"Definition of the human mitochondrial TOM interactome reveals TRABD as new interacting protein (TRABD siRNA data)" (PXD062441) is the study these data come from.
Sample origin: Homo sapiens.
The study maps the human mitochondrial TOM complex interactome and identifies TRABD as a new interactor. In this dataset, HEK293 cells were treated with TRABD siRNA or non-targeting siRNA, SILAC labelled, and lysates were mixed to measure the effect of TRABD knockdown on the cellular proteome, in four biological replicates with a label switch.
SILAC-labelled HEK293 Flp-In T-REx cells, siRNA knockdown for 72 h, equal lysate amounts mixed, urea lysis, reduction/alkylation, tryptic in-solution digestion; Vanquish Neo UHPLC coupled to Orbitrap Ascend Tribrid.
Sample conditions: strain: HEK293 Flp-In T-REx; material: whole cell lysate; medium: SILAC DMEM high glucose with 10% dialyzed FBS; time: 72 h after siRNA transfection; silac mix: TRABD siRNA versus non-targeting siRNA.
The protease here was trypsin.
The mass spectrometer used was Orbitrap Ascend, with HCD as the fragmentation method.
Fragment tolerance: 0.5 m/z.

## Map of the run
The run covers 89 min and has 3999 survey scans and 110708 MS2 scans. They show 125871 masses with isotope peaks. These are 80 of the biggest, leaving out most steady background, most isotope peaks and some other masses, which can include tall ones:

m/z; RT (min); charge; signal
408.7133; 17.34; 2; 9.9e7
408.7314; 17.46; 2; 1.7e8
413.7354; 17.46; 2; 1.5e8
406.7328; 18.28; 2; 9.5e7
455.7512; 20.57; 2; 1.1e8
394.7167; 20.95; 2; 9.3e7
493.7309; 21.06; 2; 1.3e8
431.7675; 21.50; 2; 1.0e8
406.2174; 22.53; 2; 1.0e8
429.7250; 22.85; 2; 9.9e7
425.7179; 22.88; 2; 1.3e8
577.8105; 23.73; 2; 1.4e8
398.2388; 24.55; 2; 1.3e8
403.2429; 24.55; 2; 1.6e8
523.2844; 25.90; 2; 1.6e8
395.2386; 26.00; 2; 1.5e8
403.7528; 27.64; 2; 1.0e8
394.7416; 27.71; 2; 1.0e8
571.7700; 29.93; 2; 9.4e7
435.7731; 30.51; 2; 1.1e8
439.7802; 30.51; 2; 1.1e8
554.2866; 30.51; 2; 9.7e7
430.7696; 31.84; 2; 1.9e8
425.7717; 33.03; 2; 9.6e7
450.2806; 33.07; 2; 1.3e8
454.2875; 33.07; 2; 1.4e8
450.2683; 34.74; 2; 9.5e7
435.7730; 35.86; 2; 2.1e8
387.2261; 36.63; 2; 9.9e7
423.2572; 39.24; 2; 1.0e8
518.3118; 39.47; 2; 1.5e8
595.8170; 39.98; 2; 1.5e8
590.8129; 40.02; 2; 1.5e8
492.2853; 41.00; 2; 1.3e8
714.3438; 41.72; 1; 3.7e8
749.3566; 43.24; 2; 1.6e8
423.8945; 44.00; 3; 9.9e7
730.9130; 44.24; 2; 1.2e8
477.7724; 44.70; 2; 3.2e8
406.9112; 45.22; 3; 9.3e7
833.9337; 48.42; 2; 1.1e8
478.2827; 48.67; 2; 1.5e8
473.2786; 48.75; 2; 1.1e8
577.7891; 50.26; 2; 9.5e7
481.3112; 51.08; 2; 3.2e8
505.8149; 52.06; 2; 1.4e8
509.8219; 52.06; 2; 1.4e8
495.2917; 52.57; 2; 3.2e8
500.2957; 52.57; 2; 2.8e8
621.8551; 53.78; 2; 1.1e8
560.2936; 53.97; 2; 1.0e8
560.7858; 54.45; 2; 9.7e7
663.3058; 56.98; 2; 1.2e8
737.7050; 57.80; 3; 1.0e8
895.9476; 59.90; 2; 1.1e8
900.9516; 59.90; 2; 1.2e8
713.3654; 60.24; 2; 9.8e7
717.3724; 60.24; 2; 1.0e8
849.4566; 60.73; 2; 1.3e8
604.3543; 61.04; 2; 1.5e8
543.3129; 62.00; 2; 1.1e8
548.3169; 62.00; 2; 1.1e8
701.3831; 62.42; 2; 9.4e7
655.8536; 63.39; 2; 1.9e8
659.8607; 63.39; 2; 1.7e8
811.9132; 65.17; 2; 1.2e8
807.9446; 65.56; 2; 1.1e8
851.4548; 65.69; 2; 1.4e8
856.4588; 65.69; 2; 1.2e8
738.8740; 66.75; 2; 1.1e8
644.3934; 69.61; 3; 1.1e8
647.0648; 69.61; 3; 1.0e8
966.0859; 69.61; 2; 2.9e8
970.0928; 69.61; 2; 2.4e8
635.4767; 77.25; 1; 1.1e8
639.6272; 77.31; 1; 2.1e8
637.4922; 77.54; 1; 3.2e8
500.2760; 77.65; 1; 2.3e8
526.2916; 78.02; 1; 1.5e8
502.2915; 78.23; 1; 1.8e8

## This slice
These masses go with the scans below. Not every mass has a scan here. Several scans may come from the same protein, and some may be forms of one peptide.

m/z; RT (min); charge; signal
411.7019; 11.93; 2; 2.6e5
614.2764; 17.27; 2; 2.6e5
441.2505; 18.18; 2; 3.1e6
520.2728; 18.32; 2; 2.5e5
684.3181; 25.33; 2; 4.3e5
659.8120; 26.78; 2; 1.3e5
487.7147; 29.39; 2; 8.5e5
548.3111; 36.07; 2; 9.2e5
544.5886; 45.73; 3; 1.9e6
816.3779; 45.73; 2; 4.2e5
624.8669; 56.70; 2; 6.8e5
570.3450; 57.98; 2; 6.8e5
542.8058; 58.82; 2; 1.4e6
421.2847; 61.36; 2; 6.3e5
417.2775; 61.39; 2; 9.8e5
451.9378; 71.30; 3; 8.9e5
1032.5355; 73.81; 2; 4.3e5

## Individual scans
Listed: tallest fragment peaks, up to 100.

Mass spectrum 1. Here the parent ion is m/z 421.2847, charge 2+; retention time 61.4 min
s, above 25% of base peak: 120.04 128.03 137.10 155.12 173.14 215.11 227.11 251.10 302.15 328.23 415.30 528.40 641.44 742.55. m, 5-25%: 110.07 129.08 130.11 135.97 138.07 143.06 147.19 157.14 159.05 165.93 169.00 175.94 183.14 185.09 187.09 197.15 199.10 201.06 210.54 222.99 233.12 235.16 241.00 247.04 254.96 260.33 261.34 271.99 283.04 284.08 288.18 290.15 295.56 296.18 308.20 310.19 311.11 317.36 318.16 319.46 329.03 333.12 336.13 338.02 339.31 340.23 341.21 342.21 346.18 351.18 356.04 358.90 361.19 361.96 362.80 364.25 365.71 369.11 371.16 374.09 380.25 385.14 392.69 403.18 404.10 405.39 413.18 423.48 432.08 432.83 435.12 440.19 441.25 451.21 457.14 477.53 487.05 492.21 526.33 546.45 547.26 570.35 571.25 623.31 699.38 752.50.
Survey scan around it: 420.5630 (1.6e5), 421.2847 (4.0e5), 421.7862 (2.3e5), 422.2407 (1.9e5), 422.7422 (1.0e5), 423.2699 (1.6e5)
Ranked matches:
* VTLIIFK(+8) | secure, 98%
Peak identities:
  742.55 y6
  302.15 y2
  641.44 y5
  173.14 a2
  415.30 y3
  528.40 y4
  137.10 y1-H2O
  155.12 y1
  120.04 imm F
  201.06 b2
  183.14 b2-H2O
  296.18 b3-H2O

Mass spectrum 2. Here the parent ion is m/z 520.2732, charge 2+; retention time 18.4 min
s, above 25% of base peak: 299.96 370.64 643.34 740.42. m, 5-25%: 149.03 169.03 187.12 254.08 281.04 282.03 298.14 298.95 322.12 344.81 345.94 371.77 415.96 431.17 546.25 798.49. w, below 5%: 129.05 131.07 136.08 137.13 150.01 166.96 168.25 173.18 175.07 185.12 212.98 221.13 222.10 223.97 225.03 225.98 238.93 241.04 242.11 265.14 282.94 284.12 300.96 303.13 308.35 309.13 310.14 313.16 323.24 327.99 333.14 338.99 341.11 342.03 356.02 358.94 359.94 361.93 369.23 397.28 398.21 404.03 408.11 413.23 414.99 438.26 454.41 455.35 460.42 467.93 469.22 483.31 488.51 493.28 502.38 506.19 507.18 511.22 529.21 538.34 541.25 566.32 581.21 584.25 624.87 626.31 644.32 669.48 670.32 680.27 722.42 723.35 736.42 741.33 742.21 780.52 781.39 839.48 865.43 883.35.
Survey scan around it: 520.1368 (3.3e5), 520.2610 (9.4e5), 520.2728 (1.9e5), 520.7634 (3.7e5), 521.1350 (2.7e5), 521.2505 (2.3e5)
Ranked matches:
* LQQEQDLR(+10) | secure, 98%
Peak identities:
  798.49 y6
  298.14 y2
  670.32 y5
  413.23 y3
  781.39 y6-NH3

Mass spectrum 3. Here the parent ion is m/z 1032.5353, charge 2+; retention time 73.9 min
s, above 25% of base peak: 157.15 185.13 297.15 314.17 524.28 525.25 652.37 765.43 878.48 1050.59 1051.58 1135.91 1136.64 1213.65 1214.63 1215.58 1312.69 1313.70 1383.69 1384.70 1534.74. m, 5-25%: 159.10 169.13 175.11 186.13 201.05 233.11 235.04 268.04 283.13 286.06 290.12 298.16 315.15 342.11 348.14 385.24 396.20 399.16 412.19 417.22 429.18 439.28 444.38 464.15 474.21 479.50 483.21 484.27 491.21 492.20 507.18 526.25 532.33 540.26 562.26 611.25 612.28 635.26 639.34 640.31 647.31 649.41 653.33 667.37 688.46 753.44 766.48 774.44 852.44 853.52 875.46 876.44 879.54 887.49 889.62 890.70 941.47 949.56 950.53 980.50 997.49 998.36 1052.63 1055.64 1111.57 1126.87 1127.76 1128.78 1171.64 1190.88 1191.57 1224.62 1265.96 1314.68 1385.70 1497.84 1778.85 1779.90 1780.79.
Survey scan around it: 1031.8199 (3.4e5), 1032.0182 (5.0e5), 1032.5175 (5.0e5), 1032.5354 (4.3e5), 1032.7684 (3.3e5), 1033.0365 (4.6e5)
Ranked matches:
* DTSLIPNVLWFEYTVTR(+10) | uncertain, 50%
* other | uncertain, 50%
Peak identities:
  1534.74 y12
  185.13 y1
  399.16 b4-H2O
  286.06 y2 or b3-H2O
  385.24 y3
  1778.85 b15
  1111.57 y8
  159.10 imm W
  649.41 y5
  1224.62 y9
  417.22 b4

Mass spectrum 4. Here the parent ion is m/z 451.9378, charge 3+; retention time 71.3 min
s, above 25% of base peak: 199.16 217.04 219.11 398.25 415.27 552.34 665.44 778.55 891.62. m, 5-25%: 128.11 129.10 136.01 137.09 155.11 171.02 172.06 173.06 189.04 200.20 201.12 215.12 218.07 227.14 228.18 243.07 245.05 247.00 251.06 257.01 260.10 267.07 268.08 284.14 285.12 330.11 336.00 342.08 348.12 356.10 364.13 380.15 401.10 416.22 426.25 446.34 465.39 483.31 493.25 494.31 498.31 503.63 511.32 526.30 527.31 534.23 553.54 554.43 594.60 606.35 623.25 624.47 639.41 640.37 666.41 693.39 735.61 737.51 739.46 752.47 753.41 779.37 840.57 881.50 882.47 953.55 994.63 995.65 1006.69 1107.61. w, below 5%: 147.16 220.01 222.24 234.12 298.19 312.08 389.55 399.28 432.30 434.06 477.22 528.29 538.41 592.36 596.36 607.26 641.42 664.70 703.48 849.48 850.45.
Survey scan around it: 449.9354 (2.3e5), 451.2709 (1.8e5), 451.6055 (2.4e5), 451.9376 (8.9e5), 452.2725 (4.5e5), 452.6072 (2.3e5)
Ranked matches:
* FVTDLLLHFIK(+8) | secure, 99%
Peak identities:
  219.11 a2
  665.44 y5
  552.34 y4
  778.55 y6
  415.27 y3
  398.25 y3-NH3
  891.62 y7
  155.11 y1
  330.11 b3-H2O
  137.09 y1-H2O
  1006.69 y8
  554.43 y9 2+
  268.08 y2
  666.41 y5 isotope
  1107.61 y9
  416.22 y3 isotope
  553.54 y4 isotope
  779.37 y6 isotope
  348.12 b3
  399.28 y3-NH3 isotope

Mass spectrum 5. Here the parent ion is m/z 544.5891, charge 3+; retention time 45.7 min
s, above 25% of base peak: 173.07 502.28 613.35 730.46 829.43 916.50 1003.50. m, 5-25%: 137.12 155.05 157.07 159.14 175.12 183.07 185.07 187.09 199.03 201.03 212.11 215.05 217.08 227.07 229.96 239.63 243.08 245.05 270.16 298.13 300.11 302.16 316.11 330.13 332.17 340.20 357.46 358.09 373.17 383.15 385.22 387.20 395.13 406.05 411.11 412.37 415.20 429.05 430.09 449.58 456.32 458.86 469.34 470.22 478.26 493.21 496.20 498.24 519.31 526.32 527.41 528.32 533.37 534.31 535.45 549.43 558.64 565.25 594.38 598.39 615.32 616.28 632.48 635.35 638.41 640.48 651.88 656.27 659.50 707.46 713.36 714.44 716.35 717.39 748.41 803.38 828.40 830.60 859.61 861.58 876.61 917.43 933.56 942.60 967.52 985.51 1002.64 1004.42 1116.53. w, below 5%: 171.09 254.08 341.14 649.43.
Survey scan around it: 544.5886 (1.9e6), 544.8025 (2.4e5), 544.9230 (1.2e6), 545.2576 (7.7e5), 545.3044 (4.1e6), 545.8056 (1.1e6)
Ranked matches:
* SLEDALSSDTSGHFR(+10) | secure, 99%
Peak identities:
  173.07 a2
  1003.50 y9
  916.50 y8
  829.43 y7
  613.35 y5
  502.28 y9 2+
  714.44 y6
  526.32 y4
  201.03 b2
  185.07 y1
  803.38 b8
  716.35 b7 or y13 2+
  1116.53 y10
  469.34 y3
  478.26 y13 3+
  651.88 y12 2+
  1004.42 y9 isotope
  458.86 y8 2+
  332.17 y2
  527.41 y4 isotope
  415.20 y7 2+
  985.51 y9-H2O
  917.43 y8 isotope
  498.24 b5-H2O
  594.38 y11 2+
  302.16 a3
  830.60 y7 isotope
  330.13 b3

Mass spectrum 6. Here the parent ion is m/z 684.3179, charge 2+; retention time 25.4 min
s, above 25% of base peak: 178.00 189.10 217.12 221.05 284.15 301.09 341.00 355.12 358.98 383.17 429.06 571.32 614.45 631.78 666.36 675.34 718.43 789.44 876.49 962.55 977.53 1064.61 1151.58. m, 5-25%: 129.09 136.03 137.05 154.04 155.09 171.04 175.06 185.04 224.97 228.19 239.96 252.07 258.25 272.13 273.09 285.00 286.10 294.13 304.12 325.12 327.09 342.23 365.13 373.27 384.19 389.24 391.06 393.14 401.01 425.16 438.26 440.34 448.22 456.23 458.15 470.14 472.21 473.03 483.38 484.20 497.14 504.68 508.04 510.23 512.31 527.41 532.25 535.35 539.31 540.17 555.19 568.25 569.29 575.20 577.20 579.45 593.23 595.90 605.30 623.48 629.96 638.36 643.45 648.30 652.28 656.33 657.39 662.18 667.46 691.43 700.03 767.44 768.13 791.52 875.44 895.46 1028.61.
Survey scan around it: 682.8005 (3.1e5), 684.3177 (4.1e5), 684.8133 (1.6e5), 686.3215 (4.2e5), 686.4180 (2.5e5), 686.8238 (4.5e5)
Ranked matches:
* SESSTSAFSTPTR(+10) | secure, 99%
Peak identities:
  1151.58 y11
  876.49 y8
  718.43 y6
  571.32 y5
  977.53 y9
  383.17 y3
  789.44 y7
  1064.61 y10
  217.12 b2
  189.10 a2
  675.34 precursor-H2O 2+
  484.20 y4
  286.10 b3-H2O or y2
  185.04 y1
  391.06 b4
  304.12 b3
  384.19 y3 isotope

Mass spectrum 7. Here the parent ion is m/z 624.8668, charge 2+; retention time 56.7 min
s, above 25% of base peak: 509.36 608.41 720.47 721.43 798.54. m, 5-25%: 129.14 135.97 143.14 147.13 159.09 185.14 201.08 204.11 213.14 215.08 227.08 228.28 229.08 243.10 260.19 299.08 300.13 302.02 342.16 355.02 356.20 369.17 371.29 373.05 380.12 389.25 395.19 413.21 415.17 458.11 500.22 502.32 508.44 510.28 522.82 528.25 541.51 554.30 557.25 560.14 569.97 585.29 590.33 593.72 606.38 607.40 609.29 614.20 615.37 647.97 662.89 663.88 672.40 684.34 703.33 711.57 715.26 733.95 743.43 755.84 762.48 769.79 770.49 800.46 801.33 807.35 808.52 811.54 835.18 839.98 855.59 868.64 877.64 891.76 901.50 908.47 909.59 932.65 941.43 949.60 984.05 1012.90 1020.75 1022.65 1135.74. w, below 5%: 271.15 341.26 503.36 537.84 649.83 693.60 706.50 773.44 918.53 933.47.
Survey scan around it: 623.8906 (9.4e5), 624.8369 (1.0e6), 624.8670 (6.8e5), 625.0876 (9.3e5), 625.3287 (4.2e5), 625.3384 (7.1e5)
Ranked matches:
* LDADLLVPASVK(+8) | secure, 99%
Peak identities:
  509.36 y5
  721.43 y7
  608.41 y6
  415.17 b4
  229.08 b2
  1020.75 y10
  528.25 b5
  201.08 a2
  949.60 y9
  300.13 b3
  932.65 y9-NH3
  908.47 b9
  609.29 y6 isotope
  500.22 a5
  590.33 y6-H2O
  1135.74 y11
  933.47 y9-NH3 isotope
  341.26 y3

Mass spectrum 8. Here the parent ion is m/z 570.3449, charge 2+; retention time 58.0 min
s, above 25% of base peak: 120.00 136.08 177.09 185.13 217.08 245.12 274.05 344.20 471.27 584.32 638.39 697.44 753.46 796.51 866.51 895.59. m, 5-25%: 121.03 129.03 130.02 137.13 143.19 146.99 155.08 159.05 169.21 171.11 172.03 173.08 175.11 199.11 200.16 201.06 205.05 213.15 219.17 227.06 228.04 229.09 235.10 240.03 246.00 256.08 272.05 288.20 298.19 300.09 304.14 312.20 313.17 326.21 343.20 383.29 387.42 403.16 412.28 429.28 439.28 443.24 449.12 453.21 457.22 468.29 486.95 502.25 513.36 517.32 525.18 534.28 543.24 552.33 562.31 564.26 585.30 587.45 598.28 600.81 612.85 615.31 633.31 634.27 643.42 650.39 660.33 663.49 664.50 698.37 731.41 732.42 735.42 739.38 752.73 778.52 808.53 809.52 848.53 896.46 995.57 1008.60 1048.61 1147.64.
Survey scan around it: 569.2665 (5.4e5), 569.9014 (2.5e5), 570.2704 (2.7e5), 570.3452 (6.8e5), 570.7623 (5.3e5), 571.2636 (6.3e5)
Ranked matches:
* MLVVLLQGTR(+10) | secure, 99%
Peak identities:
  796.51 y7
  895.59 y8
  697.44 y6
  217.08 a2
  245.12 b2
  344.20 b3
  584.32 y5
  185.13 y1
  471.27 y4
  1008.60 y9
  343.20 y3
  778.52 y7-H2O
  698.37 y6 isotope
  326.21 b3-H2O or y3-NH3
  896.46 y8 isotope
  585.30 y5 isotope
  443.24 b4
  227.06 b2-H2O
  453.21 y4-H2O

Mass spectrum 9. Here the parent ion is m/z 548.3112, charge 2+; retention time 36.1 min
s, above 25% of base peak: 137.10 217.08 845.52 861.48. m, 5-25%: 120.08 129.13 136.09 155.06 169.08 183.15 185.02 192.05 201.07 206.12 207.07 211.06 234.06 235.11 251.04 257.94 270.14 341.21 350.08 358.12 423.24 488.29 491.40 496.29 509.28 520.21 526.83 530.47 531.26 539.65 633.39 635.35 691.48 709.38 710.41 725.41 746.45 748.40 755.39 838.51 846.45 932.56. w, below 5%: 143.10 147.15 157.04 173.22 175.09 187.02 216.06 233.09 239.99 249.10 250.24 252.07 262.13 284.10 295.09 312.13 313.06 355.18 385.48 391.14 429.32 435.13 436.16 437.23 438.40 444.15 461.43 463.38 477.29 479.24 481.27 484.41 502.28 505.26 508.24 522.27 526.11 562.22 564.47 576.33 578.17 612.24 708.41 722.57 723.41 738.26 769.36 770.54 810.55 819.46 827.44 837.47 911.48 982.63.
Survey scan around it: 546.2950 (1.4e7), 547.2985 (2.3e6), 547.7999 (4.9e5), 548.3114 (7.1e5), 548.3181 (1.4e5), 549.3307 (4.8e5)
Ranked matches:
* NK(+8)PLFFADK(+8) | secure, 99%
Peak identities:
  845.52 y7
  137.10 y1-H2O
  234.06 b2-NH3
  635.35 y5
  846.45 y7 isotope
  488.29 y4
  539.65 precursor-H2O 2+
  120.08 imm F
  251.04 b2
  341.21 y3
  748.40 y6
  270.14 y2
  155.06 y1
  755.39 b6
  461.43 b4
  233.09 b2-H2O
  827.44 y7-H2O

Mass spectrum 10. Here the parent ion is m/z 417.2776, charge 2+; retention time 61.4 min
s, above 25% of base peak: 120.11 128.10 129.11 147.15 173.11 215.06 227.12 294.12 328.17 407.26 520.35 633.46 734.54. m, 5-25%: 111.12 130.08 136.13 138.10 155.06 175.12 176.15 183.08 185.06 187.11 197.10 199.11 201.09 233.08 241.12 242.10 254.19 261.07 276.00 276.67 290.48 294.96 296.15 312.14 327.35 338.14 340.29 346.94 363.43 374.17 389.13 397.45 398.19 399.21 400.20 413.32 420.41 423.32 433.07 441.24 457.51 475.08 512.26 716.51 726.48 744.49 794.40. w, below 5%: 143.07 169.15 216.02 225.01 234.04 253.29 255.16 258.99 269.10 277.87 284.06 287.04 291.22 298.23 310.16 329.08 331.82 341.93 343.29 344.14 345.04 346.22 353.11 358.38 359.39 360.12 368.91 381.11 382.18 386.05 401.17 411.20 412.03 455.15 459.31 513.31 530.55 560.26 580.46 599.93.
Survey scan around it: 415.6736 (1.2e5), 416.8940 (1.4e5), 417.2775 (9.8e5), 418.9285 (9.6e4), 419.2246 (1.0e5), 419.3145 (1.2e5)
Ranked matches:
* VTLLLFK | uncertain, 50%
* VTLIIFK | uncertain, 50%
The sequence fits with Ile and with Leu.
Peak identities under the best match:
  734.54 y6
  633.46 y5
  294.12 y2
  407.26 y3
  520.35 y4
  173.11 a2
  120.11 imm F
  147.15 y1
  201.09 b2
  183.08 b2-H2O
  296.15 b3-H2O
  716.51 y6-H2O

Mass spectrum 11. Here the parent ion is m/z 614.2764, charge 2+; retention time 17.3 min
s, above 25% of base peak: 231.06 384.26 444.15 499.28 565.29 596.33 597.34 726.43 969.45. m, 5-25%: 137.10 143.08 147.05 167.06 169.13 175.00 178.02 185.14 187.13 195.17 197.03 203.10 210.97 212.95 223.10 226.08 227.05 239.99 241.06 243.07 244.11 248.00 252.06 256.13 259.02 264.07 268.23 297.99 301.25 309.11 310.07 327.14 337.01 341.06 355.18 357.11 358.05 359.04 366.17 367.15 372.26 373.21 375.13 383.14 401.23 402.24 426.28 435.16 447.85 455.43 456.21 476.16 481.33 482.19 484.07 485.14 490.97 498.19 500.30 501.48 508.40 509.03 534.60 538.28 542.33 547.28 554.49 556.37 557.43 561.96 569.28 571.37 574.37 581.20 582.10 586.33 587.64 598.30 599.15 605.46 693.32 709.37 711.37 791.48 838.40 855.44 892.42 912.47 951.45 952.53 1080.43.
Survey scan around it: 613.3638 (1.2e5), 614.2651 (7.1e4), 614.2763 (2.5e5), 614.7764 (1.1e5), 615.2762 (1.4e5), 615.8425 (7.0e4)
Ranked matches:
* EEGGENLDQAR(+10) | secure, 99%
Peak identities:
  499.28 y4
  969.45 y9
  726.43 y6
  384.26 y3
  231.06 a2
  185.14 y1
  912.47 y8
  355.18 b4-H2O
  241.06 b2-H2O
  855.44 y7
  256.13 y2
  711.37 b7-H2O
  259.02 b2
  599.15 b6-NH3
  709.37 y6-NH3
  500.30 y4 isotope
  952.53 y9-NH3
  1080.43 y10-H2O
  366.17 y3-H2O
  167.06 y1-H2O
  605.46 precursor-H2O 2+
  838.40 y7-NH3
  951.45 y9-H2O

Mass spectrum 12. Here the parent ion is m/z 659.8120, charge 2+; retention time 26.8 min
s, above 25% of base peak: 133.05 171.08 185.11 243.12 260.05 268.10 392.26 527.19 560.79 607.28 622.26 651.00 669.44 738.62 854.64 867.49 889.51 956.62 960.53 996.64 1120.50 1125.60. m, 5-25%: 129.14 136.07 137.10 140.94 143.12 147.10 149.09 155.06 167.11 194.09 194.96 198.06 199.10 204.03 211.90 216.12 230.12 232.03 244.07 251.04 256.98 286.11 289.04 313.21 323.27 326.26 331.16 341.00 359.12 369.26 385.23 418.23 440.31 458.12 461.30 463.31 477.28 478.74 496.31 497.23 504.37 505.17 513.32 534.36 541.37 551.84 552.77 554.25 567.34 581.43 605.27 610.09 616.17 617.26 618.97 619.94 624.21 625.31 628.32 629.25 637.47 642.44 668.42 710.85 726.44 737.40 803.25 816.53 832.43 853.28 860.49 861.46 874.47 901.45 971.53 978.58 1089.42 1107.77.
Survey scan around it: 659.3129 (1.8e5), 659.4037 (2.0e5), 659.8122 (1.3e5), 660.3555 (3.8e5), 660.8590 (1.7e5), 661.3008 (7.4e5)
Ranked matches:
* VVC(cam)AGYDNGDIK(+8) | secure, 99%
Peak identities:
  960.53 y9
  889.51 y8
  1120.50 y10
  651.00 precursor-H2O 2+
  171.08 a2
  669.44 y6
  268.10 y2
  560.79 y10 2+
  440.31 y4
  136.07 imm Y
  199.10 b2
  554.25 y5
  359.12 b3
  832.43 y7
  155.06 y1
  331.16 a3

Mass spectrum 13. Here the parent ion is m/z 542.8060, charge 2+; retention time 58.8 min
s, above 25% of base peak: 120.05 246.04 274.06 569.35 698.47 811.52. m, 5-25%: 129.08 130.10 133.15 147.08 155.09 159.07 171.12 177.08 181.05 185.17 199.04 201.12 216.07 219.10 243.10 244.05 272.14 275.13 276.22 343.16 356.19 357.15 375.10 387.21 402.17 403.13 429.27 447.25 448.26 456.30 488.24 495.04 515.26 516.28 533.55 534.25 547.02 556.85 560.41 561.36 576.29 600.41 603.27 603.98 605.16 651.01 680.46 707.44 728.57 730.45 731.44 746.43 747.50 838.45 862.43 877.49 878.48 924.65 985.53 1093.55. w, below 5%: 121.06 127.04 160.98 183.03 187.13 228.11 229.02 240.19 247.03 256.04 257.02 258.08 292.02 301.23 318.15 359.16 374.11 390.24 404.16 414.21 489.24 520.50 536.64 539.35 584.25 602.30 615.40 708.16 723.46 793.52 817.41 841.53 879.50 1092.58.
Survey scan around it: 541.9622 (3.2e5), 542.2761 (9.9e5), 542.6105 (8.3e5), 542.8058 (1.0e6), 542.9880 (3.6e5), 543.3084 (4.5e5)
Ranked matches:
* C(cam)LIEILASR(+10) | secure, 99%
Peak identities:
  811.52 y7
  698.47 y6
  246.04 a2
  569.35 y5
  274.06 b2
  456.30 y4
  185.17 y1
  387.21 b3
  516.28 b4
  133.15 a1
  680.46 y6-H2O
  343.16 y3
  924.65 y8
  272.14 y2
  488.24 a4
  793.52 y7-H2O
  359.16 a3
  256.04 b2-H2O

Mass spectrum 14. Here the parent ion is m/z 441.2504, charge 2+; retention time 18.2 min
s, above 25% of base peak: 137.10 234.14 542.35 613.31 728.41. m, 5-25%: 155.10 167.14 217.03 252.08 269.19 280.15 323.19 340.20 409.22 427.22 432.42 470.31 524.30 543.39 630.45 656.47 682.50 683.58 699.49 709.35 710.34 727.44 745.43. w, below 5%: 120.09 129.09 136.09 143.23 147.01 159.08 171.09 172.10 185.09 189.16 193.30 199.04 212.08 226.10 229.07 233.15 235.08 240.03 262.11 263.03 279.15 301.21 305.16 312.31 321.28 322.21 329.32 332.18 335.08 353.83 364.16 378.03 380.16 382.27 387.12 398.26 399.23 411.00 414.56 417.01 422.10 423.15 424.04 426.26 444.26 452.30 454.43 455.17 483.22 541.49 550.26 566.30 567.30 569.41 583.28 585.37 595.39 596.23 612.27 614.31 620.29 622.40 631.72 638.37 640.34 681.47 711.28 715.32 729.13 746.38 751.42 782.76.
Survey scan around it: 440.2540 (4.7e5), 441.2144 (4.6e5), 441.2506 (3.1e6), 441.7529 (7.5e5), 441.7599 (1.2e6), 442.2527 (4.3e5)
Ranked matches:
* R(+10)LFDANK(+8) | secure, 99%
Peak identities:
  542.35 b4
  137.10 y1-H2O
  613.31 b5
  727.44 b6
  155.10 y1
  432.42 precursor-H2O 2+
  524.30 b4-H2O
  252.08 y2-NH3 or a2
  340.20 y3
  427.22 b3
  409.22 b3-H2O
  543.39 b4 isotope
  710.34 b6-NH3
  709.35 b6-H2O
  269.19 y2
  323.19 y3-NH3
  280.15 b2
  262.11 b2-H2O
  120.09 imm F
  595.39 b5-H2O
  614.31 b5 isotope
  711.28 b6-NH3 isotope
  455.17 y4
  399.23 a3
  715.32 y6

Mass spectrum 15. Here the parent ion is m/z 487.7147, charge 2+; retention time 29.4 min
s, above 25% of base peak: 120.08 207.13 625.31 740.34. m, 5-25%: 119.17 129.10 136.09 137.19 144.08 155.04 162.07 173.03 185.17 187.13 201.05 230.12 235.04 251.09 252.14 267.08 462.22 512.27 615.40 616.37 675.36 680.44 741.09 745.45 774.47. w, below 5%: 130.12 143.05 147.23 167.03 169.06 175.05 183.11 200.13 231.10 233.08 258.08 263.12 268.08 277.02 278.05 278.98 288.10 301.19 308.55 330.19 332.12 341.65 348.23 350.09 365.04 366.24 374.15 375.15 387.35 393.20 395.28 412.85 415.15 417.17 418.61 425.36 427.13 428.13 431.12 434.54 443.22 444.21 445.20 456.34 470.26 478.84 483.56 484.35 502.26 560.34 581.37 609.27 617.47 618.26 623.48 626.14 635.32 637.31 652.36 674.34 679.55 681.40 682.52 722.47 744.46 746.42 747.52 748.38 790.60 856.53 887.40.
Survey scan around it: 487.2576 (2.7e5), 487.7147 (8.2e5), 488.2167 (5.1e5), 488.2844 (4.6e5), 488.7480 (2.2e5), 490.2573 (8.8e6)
Ranked matches:
* SFDYNYR(+10) | secure, 99%
Peak identities:
  740.34 y5
  207.13 a2
  625.31 y4
  120.08 imm F
  136.09 imm Y
  235.04 b2
  185.17 y1
  462.22 y3
  445.20 y3-NH3
  887.40 y6
  330.19 y2-H2O
  348.23 y2
  350.09 b3
  332.12 b3-H2O
  626.14 y4 isotope
  609.27 b5-H2O

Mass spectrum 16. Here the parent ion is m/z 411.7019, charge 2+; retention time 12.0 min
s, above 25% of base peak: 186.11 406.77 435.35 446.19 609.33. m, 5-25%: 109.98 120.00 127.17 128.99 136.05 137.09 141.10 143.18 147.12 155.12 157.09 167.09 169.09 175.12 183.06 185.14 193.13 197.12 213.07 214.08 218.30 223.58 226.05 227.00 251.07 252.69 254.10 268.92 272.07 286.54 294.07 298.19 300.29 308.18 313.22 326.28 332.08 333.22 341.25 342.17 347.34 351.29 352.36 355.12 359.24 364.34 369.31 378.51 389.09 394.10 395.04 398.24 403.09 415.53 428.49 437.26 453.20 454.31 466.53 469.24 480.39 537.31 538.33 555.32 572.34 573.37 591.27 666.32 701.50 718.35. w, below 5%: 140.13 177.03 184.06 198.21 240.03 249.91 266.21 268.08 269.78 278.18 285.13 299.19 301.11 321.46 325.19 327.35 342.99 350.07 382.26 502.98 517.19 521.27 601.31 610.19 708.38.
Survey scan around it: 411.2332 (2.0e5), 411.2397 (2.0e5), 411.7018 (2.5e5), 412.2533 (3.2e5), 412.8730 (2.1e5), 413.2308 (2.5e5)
Ranked matches:
* NVYSSSR(+10) | secure, 99%
Peak identities:
  609.33 y5
  186.11 a2
  446.19 y4
  136.05 imm Y
  185.14 y1
  341.25 y3-H2O
  359.24 y3 or b3-H2O
  167.09 y1-H2O
  197.12 b2-NH3
  254.10 y2-H2O
  272.07 y2
  591.27 y5-H2O
  214.08 b2
  610.19 y5 isotope
  708.38 y6

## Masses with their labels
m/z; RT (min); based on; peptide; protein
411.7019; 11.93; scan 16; NVYSSSR(+10); SRSF10
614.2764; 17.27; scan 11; EEGGENLDQAR(+10); ANXA6
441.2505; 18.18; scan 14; R(+10)LFDANK(+8); SPTBN1 (or a close relative)
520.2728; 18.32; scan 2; LQQEQDLR(+10); PHIP
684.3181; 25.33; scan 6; SESSTSAFSTPTR(+10); PHIP
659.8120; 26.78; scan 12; VVC(cam)AGYDNGDIK(+8); DNAAF10
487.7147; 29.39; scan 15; SFDYNYR(+10); SRSF10
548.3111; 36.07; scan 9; NK(+8)PLFFADK(+8); ANXA6
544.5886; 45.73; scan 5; SLEDALSSDTSGHFR(+10); ANXA6
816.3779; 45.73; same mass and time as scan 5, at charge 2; SLEDALSSDTSGHFR(+10); ANXA6
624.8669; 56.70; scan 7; LDADLLVPASVK(+8); PHIP
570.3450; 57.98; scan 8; MLVVLLQGTR(+10); ANXA6
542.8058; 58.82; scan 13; C(cam)LIEILASR(+10); ANXA6 (or a close relative)
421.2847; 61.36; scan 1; VTLIIFK(+8); DOLPP1 (or a close relative)
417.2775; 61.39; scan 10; VTLLLFK (I or L uncertain); DOLPP1 (or a close relative)
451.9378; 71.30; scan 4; FVTDLLLHFIK(+8); PHIP
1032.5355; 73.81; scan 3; DTSLIPNVLWFEYTVTR(+10) (uncertain); DOLPP1, if the peptide is right

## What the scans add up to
- Scans 1 and 10: 2 peptides of Dolichyldiphosphatase 1 (DOLPP1, Q86YN1). These scans cover residues 48-54 of its 238 residues. Each could also come from a close relative. Scan 3 may belong here too.
- Scans 2, 4, 6 and 7: 4 peptides of PH-interacting protein (PHIP, Q8WWQ0). These scans cover residues 650-657, 1251-1261, 1471-1483 and 1725-1736 of its 1821 residues.
- Scans 5, 8, 9, 11 and 13: 5 peptides of Annexin A6 (ANXA6, P08133). These scans cover residues 114-122, 157-166, 484-498, 510-520 and 599-607 of its 673 residues. 1 of the peptides could also come from a close relative.
- Scans 15 and 16: 2 peptides of Serine/arginine-rich splicing factor 10 (SRSF10, O75494). These scans cover residues 103-109 and 133-139 of its 262 residues.